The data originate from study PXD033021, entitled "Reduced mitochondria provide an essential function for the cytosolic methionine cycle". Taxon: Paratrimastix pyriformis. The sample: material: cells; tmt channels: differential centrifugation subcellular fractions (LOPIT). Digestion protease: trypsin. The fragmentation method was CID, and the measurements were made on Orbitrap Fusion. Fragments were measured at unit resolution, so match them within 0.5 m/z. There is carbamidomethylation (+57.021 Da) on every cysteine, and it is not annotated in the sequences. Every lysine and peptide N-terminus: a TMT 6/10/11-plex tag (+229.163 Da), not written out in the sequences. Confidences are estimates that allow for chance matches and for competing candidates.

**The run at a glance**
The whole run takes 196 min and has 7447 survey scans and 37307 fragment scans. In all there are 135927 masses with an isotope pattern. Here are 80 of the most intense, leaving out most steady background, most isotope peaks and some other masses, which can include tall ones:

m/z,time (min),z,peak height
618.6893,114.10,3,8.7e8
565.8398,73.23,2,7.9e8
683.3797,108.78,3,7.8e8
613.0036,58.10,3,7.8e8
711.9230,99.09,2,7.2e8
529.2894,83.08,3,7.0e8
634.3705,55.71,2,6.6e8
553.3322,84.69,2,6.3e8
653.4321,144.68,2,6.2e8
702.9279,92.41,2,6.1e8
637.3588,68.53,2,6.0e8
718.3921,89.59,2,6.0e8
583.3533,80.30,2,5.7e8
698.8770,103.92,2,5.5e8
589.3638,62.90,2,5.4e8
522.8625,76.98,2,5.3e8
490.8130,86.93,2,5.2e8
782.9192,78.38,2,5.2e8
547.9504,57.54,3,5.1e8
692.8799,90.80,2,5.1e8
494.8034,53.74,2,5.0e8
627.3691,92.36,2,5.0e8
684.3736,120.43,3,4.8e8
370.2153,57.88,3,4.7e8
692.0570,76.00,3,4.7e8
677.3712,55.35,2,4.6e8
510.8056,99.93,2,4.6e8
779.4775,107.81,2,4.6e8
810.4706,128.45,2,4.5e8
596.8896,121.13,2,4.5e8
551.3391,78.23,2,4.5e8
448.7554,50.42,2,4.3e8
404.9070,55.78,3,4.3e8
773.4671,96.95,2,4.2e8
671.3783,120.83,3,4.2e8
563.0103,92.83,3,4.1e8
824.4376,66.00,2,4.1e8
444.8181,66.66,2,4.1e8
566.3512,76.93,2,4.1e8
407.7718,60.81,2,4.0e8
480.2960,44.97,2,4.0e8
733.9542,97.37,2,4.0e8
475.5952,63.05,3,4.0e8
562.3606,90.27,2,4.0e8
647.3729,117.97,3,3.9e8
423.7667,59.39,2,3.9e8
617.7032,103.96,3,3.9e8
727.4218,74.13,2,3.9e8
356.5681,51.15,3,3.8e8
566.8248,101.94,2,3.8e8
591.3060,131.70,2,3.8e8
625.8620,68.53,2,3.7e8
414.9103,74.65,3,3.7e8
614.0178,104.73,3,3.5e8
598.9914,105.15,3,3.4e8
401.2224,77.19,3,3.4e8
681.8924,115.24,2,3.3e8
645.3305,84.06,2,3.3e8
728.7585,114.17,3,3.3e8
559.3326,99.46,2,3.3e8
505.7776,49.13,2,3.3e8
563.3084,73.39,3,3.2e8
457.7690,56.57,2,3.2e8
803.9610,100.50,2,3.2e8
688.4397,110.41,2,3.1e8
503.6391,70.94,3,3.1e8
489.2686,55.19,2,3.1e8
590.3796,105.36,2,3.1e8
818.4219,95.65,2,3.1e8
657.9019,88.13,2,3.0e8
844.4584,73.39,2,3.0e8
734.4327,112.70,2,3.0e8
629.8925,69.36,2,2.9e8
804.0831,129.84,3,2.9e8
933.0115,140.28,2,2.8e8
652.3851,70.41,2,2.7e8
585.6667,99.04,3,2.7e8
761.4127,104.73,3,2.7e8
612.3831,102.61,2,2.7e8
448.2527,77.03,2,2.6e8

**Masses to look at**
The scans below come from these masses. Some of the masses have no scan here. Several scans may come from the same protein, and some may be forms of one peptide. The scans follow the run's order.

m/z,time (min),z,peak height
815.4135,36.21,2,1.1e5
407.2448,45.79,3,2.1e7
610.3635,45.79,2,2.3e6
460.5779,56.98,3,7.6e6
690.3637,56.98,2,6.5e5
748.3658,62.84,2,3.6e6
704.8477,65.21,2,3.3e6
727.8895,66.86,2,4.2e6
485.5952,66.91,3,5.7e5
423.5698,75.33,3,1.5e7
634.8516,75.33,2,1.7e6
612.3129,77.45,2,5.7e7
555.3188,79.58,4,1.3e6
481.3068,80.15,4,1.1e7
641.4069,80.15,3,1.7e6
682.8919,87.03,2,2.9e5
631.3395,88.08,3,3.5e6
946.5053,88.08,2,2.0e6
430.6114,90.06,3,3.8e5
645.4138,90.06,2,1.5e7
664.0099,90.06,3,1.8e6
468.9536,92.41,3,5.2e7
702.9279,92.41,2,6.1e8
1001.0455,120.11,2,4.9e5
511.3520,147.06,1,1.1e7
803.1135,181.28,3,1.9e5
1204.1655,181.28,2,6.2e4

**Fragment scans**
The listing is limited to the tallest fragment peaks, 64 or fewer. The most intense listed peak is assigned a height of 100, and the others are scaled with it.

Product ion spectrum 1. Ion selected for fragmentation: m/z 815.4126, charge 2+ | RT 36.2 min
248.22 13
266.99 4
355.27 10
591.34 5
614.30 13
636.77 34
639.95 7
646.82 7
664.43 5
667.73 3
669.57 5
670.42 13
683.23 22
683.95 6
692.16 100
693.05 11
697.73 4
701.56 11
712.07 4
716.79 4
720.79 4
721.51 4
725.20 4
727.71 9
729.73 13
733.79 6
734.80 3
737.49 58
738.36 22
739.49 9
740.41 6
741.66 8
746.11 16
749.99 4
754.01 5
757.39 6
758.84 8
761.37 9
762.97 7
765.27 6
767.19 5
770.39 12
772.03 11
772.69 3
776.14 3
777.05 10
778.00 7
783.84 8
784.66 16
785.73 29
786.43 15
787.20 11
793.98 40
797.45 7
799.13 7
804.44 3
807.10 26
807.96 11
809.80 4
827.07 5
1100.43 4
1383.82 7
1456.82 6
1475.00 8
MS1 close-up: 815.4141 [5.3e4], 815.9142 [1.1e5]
Assignment: no peptide assigned

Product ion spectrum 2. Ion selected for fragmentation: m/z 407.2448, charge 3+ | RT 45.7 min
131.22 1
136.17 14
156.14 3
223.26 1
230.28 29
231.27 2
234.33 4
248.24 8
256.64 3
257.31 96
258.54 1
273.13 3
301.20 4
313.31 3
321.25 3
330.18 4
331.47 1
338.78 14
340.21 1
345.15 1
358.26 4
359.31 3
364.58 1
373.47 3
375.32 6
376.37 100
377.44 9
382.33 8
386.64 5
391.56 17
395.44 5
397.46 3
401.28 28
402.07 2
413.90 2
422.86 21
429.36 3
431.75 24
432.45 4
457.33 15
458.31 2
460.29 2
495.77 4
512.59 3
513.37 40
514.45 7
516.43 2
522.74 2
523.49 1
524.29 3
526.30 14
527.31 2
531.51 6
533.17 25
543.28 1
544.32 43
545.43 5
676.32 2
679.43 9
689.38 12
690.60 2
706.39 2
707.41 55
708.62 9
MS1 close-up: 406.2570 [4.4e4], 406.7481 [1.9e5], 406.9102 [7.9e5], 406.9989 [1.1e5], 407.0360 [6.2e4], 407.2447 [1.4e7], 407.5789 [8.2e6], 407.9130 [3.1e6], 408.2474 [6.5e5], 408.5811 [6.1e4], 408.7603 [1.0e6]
Assignment: AGVSYHK
Probability correct: 99%
Source protein: 60S ribosomal protein L8-3 (PAPYR_2809, A0ABQ8UP62)
Assignments: 376.37 -> y1 +K; 513.37 -> y2 +H; 257.31 -> y2^2; 338.78 -> y3^2 +Y; 382.33 -> y4^2 +S; 431.75 -> y5^2 +V; 301.20 -> b1 +A; 457.33 -> b3 +GV; 544.32 -> b4 +S; 707.41 -> b5 +Y; 526.30 -> b4-H2O; 689.38 -> b5-H2O; 429.36 -> a3; 422.86 -> b6^2 or y5-H2O^2; 401.28 -> parent-H2O^3; 136.17 -> Y immonium; 377.44 -> y1 isotope; 458.31 -> b3 isotope; 514.45 -> y2 isotope; 527.31 -> b4-H2O isotope; 545.43 -> b4 isotope

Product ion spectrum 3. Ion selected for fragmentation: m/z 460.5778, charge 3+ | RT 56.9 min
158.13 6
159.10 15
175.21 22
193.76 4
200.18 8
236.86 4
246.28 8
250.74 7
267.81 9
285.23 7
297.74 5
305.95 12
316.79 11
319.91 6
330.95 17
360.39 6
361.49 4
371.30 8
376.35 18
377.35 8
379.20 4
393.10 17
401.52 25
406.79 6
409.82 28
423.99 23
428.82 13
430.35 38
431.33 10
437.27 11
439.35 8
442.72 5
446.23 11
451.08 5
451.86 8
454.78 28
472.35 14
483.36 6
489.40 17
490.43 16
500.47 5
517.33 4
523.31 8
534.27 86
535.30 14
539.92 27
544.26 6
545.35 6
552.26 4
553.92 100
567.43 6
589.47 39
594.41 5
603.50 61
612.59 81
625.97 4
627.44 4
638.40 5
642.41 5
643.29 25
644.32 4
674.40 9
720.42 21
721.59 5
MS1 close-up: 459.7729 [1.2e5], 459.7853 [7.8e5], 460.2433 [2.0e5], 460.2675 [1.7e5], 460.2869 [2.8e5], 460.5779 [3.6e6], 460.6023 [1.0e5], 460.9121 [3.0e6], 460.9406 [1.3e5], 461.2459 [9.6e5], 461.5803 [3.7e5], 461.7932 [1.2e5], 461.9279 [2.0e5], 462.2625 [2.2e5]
Assignment: RNCWPYVR
Probability correct: 99%
Source protein: 60S ribosomal protein L8-3 (PAPYR_2809, A0ABQ8UP62)
Assignments: 175.21 -> y1 +R; 437.27 -> y3 +YV; 534.27 -> y4 +P; 267.81 -> y4^2; 720.42 -> y5 +W; 500.47 -> b2 +RN; 330.95 -> b3^2 +C; 423.99 -> b4^2 +W; 553.92 -> b6^2 +PY; 603.50 -> b7^2 +V; 483.36 -> b2-NH3; 643.29 -> b3-NH3; 472.35 -> b5^2 or a2; 454.78 -> parent-H2O^3; 159.10 -> W immonium; 535.30 -> y4 isotope; 644.32 -> b3-NH3 isotope; 721.59 -> y5 isotope

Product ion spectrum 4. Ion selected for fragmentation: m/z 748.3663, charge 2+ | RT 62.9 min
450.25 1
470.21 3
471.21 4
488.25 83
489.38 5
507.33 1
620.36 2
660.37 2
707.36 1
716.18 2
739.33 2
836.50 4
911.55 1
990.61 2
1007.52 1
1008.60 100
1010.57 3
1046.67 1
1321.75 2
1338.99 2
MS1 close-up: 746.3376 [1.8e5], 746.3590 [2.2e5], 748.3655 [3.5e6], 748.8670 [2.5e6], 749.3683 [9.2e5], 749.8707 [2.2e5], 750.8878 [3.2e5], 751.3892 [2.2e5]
Assignment: GYGLSEGDPSER
Probability correct: 99%
Source protein: Serine protease (PAPYR_8003, A0ABQ8UD34)
Assignments: 488.25 -> y4; 660.37 -> y6 +GD; 507.33 -> b3 +GYG; 620.36 -> b4 +L; 836.50 -> b6 +SE; 1008.60 -> b8 +GD; 1321.75 -> b11 +PSE; 470.21 -> y4-H2O; 471.21 -> y4-NH3; 990.61 -> b8-H2O

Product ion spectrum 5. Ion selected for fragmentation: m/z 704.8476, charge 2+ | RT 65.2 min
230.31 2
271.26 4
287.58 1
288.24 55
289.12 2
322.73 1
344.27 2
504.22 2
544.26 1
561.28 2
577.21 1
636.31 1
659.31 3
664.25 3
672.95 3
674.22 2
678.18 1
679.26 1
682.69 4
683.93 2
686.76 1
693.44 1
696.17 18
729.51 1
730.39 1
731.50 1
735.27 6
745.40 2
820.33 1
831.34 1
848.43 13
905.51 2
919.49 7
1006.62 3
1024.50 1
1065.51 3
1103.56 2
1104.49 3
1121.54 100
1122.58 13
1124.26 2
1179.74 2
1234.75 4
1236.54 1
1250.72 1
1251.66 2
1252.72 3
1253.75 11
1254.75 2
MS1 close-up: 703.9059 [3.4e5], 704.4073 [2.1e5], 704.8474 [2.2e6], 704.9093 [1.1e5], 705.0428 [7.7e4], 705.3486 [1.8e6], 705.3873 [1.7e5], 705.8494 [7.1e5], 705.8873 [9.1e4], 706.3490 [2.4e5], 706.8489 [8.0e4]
Assignment: NCCAIASDLR
Probability correct: 99%
Source protein: Proteasome subunit beta type-3 (PAPYR_2244, A0ABQ8UPX2)
Assignments: 288.24 -> y2 +LR; 561.28 -> y5 +ASD; 905.51 -> y8 +CAI; 1065.51 -> y9 +C; 344.27 -> b1 +N; 664.25 -> b3 +CC; 735.27 -> b4 +A; 848.43 -> b5 +I; 919.49 -> b6 +A; 1006.62 -> b7 +S; 1121.54 -> b8 +D; 1234.75 -> b9 +L; 271.26 -> y2-NH3; 1103.56 -> b8-H2O; 1104.49 -> b8-NH3; 696.17 -> parent-H2O^2; 1122.58 -> b8 isotope

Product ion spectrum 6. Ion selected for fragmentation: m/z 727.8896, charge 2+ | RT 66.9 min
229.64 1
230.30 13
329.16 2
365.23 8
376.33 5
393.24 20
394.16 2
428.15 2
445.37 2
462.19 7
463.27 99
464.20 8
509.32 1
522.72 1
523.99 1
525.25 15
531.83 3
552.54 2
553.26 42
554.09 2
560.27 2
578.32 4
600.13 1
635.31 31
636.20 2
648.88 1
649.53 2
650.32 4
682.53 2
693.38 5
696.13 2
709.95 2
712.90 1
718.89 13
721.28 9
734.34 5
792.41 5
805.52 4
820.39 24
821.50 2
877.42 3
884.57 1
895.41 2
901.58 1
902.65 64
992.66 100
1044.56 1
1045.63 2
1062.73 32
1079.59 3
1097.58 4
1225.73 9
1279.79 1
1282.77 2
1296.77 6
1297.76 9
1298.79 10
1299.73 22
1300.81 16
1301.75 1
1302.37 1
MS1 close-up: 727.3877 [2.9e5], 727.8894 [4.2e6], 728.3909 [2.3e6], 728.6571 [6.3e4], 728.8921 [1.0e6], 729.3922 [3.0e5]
Assignment: YCPAVGDSK
Probability correct: 99%
Source protein: inositol-3-phosphate synthase (PAPYR_1227, A0ABQ8USF5)
Assignments: 376.33 -> y1 +K; 463.27 -> y2 +S; 578.32 -> y3 +D; 635.31 -> y4 +G; 734.34 -> y5 +V; 805.52 -> y6 +A; 902.65 -> y7 +P; 1062.73 -> y8 +C; 531.83 -> y8^2; 393.24 -> b1 +Y; 553.26 -> b2 +C; 650.32 -> b3 +P; 721.28 -> b4 +A; 820.39 -> b5 +V; 877.42 -> b6 +G; 992.66 -> b7 +D; 1079.59 -> b8 +S; 365.23 -> a1; 525.25 -> a2; 693.38 -> a4; 792.41 -> a5; 718.89 -> parent-H2O^2; 394.16 -> b1 isotope; 464.20 -> y2 isotope; 554.09 -> b2 isotope; 636.20 -> y4 isotope; 821.50 -> b5 isotope

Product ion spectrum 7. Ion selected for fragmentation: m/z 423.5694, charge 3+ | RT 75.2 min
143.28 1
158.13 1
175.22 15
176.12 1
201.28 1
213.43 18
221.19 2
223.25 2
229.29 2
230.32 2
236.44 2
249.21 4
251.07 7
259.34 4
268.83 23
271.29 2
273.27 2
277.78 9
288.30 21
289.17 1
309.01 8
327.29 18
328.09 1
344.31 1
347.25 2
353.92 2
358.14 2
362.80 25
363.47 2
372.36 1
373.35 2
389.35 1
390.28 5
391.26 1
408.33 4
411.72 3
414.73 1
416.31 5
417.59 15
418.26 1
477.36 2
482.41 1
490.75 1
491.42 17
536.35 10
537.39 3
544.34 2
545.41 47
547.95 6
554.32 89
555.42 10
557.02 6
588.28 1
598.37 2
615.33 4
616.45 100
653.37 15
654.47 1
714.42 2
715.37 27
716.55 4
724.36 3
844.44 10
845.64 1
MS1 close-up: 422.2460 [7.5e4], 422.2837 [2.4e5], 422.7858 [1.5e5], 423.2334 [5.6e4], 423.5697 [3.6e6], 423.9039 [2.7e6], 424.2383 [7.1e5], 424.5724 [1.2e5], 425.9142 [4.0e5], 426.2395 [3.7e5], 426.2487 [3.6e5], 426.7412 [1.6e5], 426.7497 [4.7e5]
Assignment: WEAVEHLR
Probability correct: 99%
Source protein: inositol-3-phosphate synthase (PAPYR_1227, A0ABQ8USF5)
Assignments: 175.22 -> y1 +R; 288.30 -> y2 +L; 213.43 -> y3^2 +H; 554.32 -> y4 +E; 277.78 -> y4^2; 653.37 -> y5 +V; 327.29 -> y5^2; 724.36 -> y6 +A; 362.80 -> y6^2; 416.31 -> b1 +W; 545.41 -> b2 +E; 616.45 -> b3 +A; 715.37 -> b4 +V; 844.44 -> b5 +E; 491.42 -> b6^2 +H; 547.95 -> b7^2 +L; 408.33 -> y3-NH3; 536.35 -> y4-H2O; 268.83 -> y4-H2O^2; 598.37 -> b3-H2O; 417.59 -> parent-H2O^3; 537.39 -> y4-H2O isotope; 555.42 -> y4 isotope; 654.47 -> y5 isotope; 716.55 -> b4 isotope

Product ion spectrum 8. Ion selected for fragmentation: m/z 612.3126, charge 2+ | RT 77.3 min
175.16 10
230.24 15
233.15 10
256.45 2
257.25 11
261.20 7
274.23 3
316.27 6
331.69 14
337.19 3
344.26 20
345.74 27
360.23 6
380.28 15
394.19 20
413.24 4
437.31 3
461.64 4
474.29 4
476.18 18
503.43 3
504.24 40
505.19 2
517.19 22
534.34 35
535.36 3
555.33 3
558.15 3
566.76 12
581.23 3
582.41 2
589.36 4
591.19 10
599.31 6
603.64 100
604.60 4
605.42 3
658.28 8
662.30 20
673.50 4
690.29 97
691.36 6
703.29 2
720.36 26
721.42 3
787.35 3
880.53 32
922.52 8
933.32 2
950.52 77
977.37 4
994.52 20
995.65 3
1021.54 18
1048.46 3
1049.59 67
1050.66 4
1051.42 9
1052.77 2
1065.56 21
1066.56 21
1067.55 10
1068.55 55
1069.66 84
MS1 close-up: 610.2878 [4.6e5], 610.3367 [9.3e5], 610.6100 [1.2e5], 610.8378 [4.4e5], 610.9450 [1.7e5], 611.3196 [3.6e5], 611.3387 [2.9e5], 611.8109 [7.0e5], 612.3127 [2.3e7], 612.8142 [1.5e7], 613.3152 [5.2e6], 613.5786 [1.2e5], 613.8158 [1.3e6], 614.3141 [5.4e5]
Relative to scan 3, the neutral mass is about 156.10 Da lighter. Recurring here: that scan's y1, y3, y4 and y5. Shifted by that mass: that scan's b2 to 344.26 (b1 here).
Assignment: NCWPYVR
Probability correct: 99%
Source protein: 60S ribosomal protein L8-3 (PAPYR_2809, A0ABQ8UP62)
Assignments: 175.16 -> y1 +R; 274.23 -> y2 +V; 437.31 -> y3 +Y; 534.34 -> y4 +P; 720.36 -> y5 +W; 880.53 -> y6 +C; 344.26 -> b1 +N; 504.24 -> b2 +C; 690.29 -> b3 +W; 787.35 -> b4 +P; 950.52 -> b5 +Y; 1049.59 -> b6 +V; 257.25 -> y2-NH3; 703.29 -> y5-NH3; 316.27 -> a1; 476.18 -> a2; 662.30 -> a3; 922.52 -> a5; 1021.54 -> a6; 603.64 -> parent-H2O^2; 505.19 -> b2 isotope; 535.36 -> y4 isotope; 691.36 -> b3 isotope; 721.42 -> y5 isotope; 1050.66 -> b6 isotope

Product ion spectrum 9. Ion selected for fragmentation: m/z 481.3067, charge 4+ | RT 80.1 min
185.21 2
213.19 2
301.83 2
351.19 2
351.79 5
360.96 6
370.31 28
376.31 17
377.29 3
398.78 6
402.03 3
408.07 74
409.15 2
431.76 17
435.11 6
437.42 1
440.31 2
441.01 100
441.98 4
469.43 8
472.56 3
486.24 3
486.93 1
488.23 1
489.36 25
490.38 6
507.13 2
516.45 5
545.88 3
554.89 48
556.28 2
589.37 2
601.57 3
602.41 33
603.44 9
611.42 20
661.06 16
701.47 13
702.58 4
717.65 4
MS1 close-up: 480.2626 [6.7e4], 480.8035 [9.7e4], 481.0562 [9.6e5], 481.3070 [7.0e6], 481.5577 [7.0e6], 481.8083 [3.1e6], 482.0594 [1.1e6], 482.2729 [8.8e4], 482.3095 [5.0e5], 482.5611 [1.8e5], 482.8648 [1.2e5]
Assignment: KDGPDHLVIIK
Probability correct: 99%
Source protein: inositol-3-phosphate synthase (PAPYR_1227, A0ABQ8USF5)
Assignments: 376.31 -> y1 +K; 489.36 -> y2 +I; 602.41 -> y3 +I; 701.47 -> y4 +V; 486.24 -> b5^2; 554.89 -> b6^2 +H; 370.31 -> b6^3; 661.06 -> b8^2 +LV; 441.01 -> b8^3; 717.65 -> b9^2 +I; 545.88 -> b6-H2O^2; 408.07 -> y5^2 or b7^3; 377.29 -> y1 isotope; 490.38 -> y2 isotope; 603.44 -> y3 isotope

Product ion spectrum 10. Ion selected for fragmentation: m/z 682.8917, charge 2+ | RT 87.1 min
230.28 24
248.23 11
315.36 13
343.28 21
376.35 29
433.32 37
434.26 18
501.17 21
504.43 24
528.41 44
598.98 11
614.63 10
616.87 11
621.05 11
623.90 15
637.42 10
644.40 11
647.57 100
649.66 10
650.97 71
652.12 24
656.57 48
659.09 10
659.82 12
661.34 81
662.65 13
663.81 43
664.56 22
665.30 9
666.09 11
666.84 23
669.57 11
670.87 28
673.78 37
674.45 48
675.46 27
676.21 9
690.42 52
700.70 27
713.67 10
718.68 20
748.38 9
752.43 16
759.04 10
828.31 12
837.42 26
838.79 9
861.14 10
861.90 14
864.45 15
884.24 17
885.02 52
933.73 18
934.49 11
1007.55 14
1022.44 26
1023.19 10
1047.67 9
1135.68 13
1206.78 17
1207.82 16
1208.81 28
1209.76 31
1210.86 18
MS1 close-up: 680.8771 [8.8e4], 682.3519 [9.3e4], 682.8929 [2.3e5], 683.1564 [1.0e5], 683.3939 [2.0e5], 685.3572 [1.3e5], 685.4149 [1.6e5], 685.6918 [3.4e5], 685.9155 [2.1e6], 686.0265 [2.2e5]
Assignment: LGQFPGCK
Probability correct: 45%
Source protein: Dihydroceramidase (PAPYR_10546, A0ABQ8U8E1), if the peptide is right
Assignments: 376.35 -> y1 +K; 690.42 -> y4 +PGC; 837.42 -> y5 +F; 1022.44 -> y7 +GQ; 343.28 -> b1 +L; 528.41 -> b3 +GQ; 315.36 -> a1; 673.78 -> parent-H2O^2

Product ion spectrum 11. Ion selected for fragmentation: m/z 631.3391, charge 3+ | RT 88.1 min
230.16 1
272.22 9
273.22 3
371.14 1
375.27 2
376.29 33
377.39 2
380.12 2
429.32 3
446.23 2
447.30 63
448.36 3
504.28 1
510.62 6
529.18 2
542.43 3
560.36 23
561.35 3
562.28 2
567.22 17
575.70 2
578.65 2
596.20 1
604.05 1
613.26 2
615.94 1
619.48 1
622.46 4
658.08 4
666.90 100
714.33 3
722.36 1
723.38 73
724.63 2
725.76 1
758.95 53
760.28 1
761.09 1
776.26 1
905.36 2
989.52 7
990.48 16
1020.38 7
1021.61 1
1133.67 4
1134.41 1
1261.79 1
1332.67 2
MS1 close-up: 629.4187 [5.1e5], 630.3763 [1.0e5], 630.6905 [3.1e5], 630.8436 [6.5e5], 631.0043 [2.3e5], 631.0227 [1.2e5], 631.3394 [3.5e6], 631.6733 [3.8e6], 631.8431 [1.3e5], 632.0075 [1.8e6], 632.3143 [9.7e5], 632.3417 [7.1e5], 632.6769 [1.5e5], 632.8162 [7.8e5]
Assignment: TSDDQEDLQAIAK
Probability correct: 99%
Source protein: alkaline phosphatase (PAPYR_6924, A0ABQ8UGM5)
Assignments: 376.29 -> y1 +K; 447.30 -> y2 +A; 560.36 -> y3 +I; 905.36 -> b6; 1020.38 -> b7 +D; 510.62 -> b7^2; 1133.67 -> b8 +L; 567.22 -> b8^2; 666.90 -> b10^2 +QA; 723.38 -> b11^2 +I; 758.95 -> b12^2 +A; 429.32 -> y2-H2O; 542.43 -> y3-H2O; 622.46 -> b9-H2O^2; 714.33 -> b11-H2O^2; 377.39 -> y1 isotope; 448.36 -> y2 isotope; 561.35 -> y3 isotope

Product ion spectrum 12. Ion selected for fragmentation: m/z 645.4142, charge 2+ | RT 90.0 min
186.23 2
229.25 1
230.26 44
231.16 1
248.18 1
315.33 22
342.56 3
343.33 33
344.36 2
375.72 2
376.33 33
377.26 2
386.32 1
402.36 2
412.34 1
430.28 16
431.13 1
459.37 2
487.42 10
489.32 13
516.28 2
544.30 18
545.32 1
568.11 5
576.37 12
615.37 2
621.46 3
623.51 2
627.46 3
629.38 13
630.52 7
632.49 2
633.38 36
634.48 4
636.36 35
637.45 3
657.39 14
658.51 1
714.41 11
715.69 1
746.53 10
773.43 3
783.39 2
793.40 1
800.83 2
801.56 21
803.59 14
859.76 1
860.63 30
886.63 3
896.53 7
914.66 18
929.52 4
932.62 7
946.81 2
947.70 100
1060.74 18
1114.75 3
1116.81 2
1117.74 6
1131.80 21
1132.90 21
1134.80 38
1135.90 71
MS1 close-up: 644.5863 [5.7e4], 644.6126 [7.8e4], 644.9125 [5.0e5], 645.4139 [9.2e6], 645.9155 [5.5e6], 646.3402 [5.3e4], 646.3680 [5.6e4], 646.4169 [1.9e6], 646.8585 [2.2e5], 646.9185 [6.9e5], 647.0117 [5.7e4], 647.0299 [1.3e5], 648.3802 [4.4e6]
Assignment: ISGGLGSIK
Probability correct: 99%
Source protein: 60S ribosomal protein L8-3 (PAPYR_2809, A0ABQ8UP62)
Assignments: 376.33 -> y1 +K; 489.32 -> y2 +I; 576.37 -> y3 +S; 633.38 -> y4 +G; 746.53 -> y5 +L; 803.59 -> y6 +G; 860.63 -> y7 +G; 947.70 -> y8 +S; 343.33 -> b1 +I; 430.28 -> b2 +S; 487.42 -> b3 +G; 544.30 -> b4 +G; 657.39 -> b5 +L; 714.41 -> b6 +G; 801.56 -> b7 +S; 914.66 -> b8 +I; 929.52 -> y8-H2O; 783.39 -> b7-H2O; 896.53 -> b8-H2O; 315.33 -> a1; 629.38 -> a5; 773.43 -> a7; 886.63 -> a8; 636.36 -> parent-H2O^2; 377.26 -> y1 isotope; 431.13 -> b2 isotope; 545.32 -> b4 isotope; 634.48 -> y4 isotope; 658.51 -> b5 isotope

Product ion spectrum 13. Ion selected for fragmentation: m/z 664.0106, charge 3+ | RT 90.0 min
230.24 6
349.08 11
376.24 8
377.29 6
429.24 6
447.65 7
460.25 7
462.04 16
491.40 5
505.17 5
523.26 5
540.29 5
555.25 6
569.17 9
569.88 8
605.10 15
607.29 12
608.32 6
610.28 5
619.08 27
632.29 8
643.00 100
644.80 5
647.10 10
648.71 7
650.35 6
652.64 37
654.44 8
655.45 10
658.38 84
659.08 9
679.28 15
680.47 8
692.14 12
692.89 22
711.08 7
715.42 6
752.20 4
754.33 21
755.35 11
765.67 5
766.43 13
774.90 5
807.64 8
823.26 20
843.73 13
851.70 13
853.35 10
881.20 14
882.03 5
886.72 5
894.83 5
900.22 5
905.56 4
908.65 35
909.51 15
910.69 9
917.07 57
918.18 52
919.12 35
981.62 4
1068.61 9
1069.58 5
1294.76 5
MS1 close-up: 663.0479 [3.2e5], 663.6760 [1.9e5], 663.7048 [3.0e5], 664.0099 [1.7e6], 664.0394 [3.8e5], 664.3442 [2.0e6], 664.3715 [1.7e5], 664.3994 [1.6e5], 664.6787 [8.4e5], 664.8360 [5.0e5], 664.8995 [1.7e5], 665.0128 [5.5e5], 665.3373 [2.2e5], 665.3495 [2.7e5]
Assignment: FYRPESQVFFNGNR
Probability correct: 99%
Source protein: NTF2-related export protein (PAPYR_1180, A0ABQ8UUI2)
Assignments: 460.25 -> y4; 607.29 -> y5 +F; 754.33 -> y6 +F; 853.35 -> y7 +V; 491.40 -> y8^2 +Q; 1068.61 -> y9 +S; 1294.76 -> y11 +PE; 807.64 -> y13^2 +YR; 540.29 -> b2 +FY; 462.04 -> b5^2 +RPE; 569.17 -> b7^2 +SQ; 619.08 -> b8^2 +V; 692.14 -> b9^2 +F; 823.26 -> b11^2 +FN; 851.70 -> b12^2 +G; 908.65 -> b13^2 +N; 679.28 -> b3-NH3; 905.56 -> b5-NH3; 349.08 -> a1 or b3^2; 658.38 -> parent-H2O^3; 608.32 -> y5 isotope; 680.47 -> b3-NH3 isotope; 755.35 -> y6 isotope; 1069.58 -> y9 isotope

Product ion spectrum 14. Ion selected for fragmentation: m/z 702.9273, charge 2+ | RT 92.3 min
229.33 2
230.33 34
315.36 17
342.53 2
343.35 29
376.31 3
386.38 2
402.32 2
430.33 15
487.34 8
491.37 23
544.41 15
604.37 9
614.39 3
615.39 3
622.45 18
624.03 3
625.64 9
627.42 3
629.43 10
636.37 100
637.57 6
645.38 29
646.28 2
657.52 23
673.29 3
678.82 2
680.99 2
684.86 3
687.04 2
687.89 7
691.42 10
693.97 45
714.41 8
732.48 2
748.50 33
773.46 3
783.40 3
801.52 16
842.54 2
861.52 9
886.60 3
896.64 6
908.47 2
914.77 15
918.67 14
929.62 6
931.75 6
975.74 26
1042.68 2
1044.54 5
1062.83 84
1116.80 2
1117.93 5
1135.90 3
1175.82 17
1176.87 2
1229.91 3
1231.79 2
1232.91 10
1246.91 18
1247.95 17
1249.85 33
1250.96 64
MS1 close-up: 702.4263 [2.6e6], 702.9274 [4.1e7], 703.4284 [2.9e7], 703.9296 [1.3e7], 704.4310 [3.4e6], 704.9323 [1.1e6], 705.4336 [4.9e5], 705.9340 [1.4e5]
Against scan 12, this peptide measures about 115.03 Da heavier. Recurring here: scan 12's b1, b2, b3, b4, b5, b6, b7 and b8. Shifted by that mass: scan 12's y1 to 491.37 (y2 here), y2 to 604.37 (y3 here), y3 to 691.42 (y4 here), y4 to 748.50 (y5 here), y5 to 861.52 (y6 here).
Assignment: ISGGLGSIKD
Probability correct: 99%
Source protein: 60S ribosomal protein L8-3 (PAPYR_2809, A0ABQ8UP62)
Assignments: 491.37 -> y2 +KD; 604.37 -> y3 +I; 691.42 -> y4 +S; 748.50 -> y5 +G; 861.52 -> y6 +L; 918.67 -> y7 +G; 975.74 -> y8 +G; 1062.83 -> y9 +S; 343.35 -> b1 +I; 430.33 -> b2 +S; 487.34 -> b3 +G; 544.41 -> b4 +G; 657.52 -> b5 +L; 714.41 -> b6 +G; 801.52 -> b7 +S; 914.77 -> b8 +I; 636.37 -> b9^2 +K; 783.40 -> b7-H2O; 896.64 -> b8-H2O; 315.36 -> a1; 402.32 -> a2; 773.46 -> a7; 886.60 -> a8; 693.97 -> parent-H2O^2

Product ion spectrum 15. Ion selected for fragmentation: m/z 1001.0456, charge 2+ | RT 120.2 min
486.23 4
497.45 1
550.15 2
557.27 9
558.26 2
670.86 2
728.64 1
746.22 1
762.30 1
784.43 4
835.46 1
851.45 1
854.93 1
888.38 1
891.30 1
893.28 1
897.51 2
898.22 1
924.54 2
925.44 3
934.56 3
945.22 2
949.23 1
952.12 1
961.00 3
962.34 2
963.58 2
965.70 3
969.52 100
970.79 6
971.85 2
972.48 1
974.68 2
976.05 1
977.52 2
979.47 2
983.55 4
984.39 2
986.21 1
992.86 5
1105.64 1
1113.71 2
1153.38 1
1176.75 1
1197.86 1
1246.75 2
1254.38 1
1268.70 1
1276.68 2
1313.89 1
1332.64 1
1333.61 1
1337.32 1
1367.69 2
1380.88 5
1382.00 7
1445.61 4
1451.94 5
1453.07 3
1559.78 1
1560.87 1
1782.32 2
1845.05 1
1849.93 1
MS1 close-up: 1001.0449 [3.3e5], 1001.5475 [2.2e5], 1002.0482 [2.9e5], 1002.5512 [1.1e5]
Assignment: VLDINLQQQVAPM(+15.99)MR
Probability correct: 45%
Also possible: VLDINLQQQVAPMM(+15.99)R (40%)
Too few site-determining ions to place the modification firmly.
Source protein: inositol-3-phosphate synthase (PAPYR_1227, A0ABQ8USF5)
Assignments (top candidate): 557.27 -> b3 +VLD; 784.43 -> b5 +IN; 897.51 -> b6 +L; 1380.88 -> b10; 1451.94 -> b11 +A; 558.26 -> b3 isotope; 1453.07 -> b11 isotope

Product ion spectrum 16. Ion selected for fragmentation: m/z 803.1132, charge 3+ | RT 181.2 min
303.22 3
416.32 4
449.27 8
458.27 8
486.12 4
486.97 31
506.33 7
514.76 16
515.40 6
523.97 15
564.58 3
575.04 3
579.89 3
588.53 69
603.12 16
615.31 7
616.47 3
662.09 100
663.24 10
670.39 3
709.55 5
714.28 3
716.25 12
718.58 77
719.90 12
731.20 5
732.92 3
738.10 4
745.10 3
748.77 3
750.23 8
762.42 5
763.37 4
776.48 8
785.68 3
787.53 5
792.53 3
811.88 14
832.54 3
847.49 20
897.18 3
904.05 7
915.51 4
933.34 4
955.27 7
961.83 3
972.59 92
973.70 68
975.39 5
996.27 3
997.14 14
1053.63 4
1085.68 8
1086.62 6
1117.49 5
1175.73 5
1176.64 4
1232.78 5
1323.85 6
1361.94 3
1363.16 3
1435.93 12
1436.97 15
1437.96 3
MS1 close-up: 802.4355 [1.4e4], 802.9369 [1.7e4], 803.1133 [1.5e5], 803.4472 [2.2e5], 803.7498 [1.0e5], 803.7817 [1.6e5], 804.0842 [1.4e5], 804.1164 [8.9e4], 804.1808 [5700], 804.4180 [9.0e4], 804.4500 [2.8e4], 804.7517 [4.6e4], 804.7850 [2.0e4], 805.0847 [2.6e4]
Assignment: EFPGATTLEFIPLFQALQR
Probability correct: 99%
Source protein: EF-hand domain-containing protein (PAPYR_5839, A0ABQ8UKG3)
Assignments: 303.22 -> y2 +QR; 416.32 -> y3 +L; 615.31 -> y5 +QA; 762.42 -> y6 +F; 972.59 -> y8 +PL; 1085.68 -> y9 +I; 1232.78 -> y10 +F; 1361.94 -> y11 +E; 738.10 -> y12^2 +L; 506.33 -> b2 +EF; 603.12 -> b3 +P; 832.54 -> b6 +GAT; 523.97 -> b8^2 +TL; 1175.73 -> b9 +E; 588.53 -> b9^2; 662.09 -> b10^2 +F; 1435.93 -> b11 +I; 718.58 -> b11^2; 897.18 -> b14^2 +PLF; 915.51 -> b7-H2O; 486.97 -> y8^2 or y4; 616.47 -> y5 isotope; 973.70 -> y8 isotope; 1086.62 -> y9 isotope; 1176.64 -> b9 isotope

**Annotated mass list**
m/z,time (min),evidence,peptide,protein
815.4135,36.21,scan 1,unknown,-
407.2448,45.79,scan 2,AGVSYHK,60S ribosomal protein L8-3 (A0ABQ8UP62)
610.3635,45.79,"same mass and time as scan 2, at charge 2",AGVSYHK,60S ribosomal protein L8-3 (A0ABQ8UP62)
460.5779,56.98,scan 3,RNCWPYVR,60S ribosomal protein L8-3 (A0ABQ8UP62)
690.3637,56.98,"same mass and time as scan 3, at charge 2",RNCWPYVR,60S ribosomal protein L8-3 (A0ABQ8UP62)
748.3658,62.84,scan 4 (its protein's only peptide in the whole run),GYGLSEGDPSER,Serine protease (A0ABQ8UD34) (rests on one peptide)
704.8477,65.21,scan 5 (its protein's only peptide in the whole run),NCCAIASDLR,Proteasome subunit beta type-3 (A0ABQ8UPX2) (rests on one peptide)
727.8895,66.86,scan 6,YCPAVGDSK,inositol-3-phosphate synthase (A0ABQ8USF5)
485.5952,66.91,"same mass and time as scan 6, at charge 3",YCPAVGDSK,inositol-3-phosphate synthase (A0ABQ8USF5)
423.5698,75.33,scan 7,WEAVEHLR,inositol-3-phosphate synthase (A0ABQ8USF5)
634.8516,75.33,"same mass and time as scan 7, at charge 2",WEAVEHLR,inositol-3-phosphate synthase (A0ABQ8USF5)
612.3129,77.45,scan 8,NCWPYVR,60S ribosomal protein L8-3 (A0ABQ8UP62)
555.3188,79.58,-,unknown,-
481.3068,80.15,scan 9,KDGPDHLVIIK,inositol-3-phosphate synthase (A0ABQ8USF5)
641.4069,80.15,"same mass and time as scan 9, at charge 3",KDGPDHLVIIK,inositol-3-phosphate synthase (A0ABQ8USF5)
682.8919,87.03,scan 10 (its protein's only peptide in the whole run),LGQFPGCK (only a guess),"Dihydroceramidase (A0ABQ8U8E1), if the peptide is right (rests on one peptide)"
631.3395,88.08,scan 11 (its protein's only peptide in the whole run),TSDDQEDLQAIAK,alkaline phosphatase (A0ABQ8UGM5) (rests on one peptide)
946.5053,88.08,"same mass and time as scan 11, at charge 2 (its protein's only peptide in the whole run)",TSDDQEDLQAIAK,alkaline phosphatase (A0ABQ8UGM5) (rests on one peptide)
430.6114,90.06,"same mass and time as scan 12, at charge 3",ISGGLGSIK,60S ribosomal protein L8-3 (A0ABQ8UP62)
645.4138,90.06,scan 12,ISGGLGSIK,60S ribosomal protein L8-3 (A0ABQ8UP62)
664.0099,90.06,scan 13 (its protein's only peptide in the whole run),FYRPESQVFFNGNR,NTF2-related export protein (A0ABQ8UUI2) (rests on one peptide)
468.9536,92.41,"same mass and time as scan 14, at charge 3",ISGGLGSIKD,60S ribosomal protein L8-3 (A0ABQ8UP62)
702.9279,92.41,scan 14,ISGGLGSIKD,60S ribosomal protein L8-3 (A0ABQ8UP62)
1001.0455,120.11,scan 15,VLDINLQQQVAPM(+15.99)MR (site uncertain),inositol-3-phosphate synthase (A0ABQ8USF5)
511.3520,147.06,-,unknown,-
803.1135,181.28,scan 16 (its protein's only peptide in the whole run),EFPGATTLEFIPLFQALQR,EF-hand domain-containing protein (A0ABQ8UKG3) (rests on one peptide)
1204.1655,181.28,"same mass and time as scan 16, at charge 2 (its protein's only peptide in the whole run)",EFPGATTLEFIPLFQALQR,EF-hand domain-containing protein (A0ABQ8UKG3) (rests on one peptide)

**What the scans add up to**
- Scans 2, 3, 8, 12 and 14: 5 peptides of 60S ribosomal protein L8-3 (PAPYR_2809, A0ABQ8UP62). These scans cover residues 675-681, 686-693 and 739-748 of its 748 residues.
- Scans 6, 7, 9 and 15: 4 peptides of inositol-3-phosphate synthase (PAPYR_1227, A0ABQ8USF5). These scans cover residues 152-166, 199-206 and 375-394 of its 530 residues.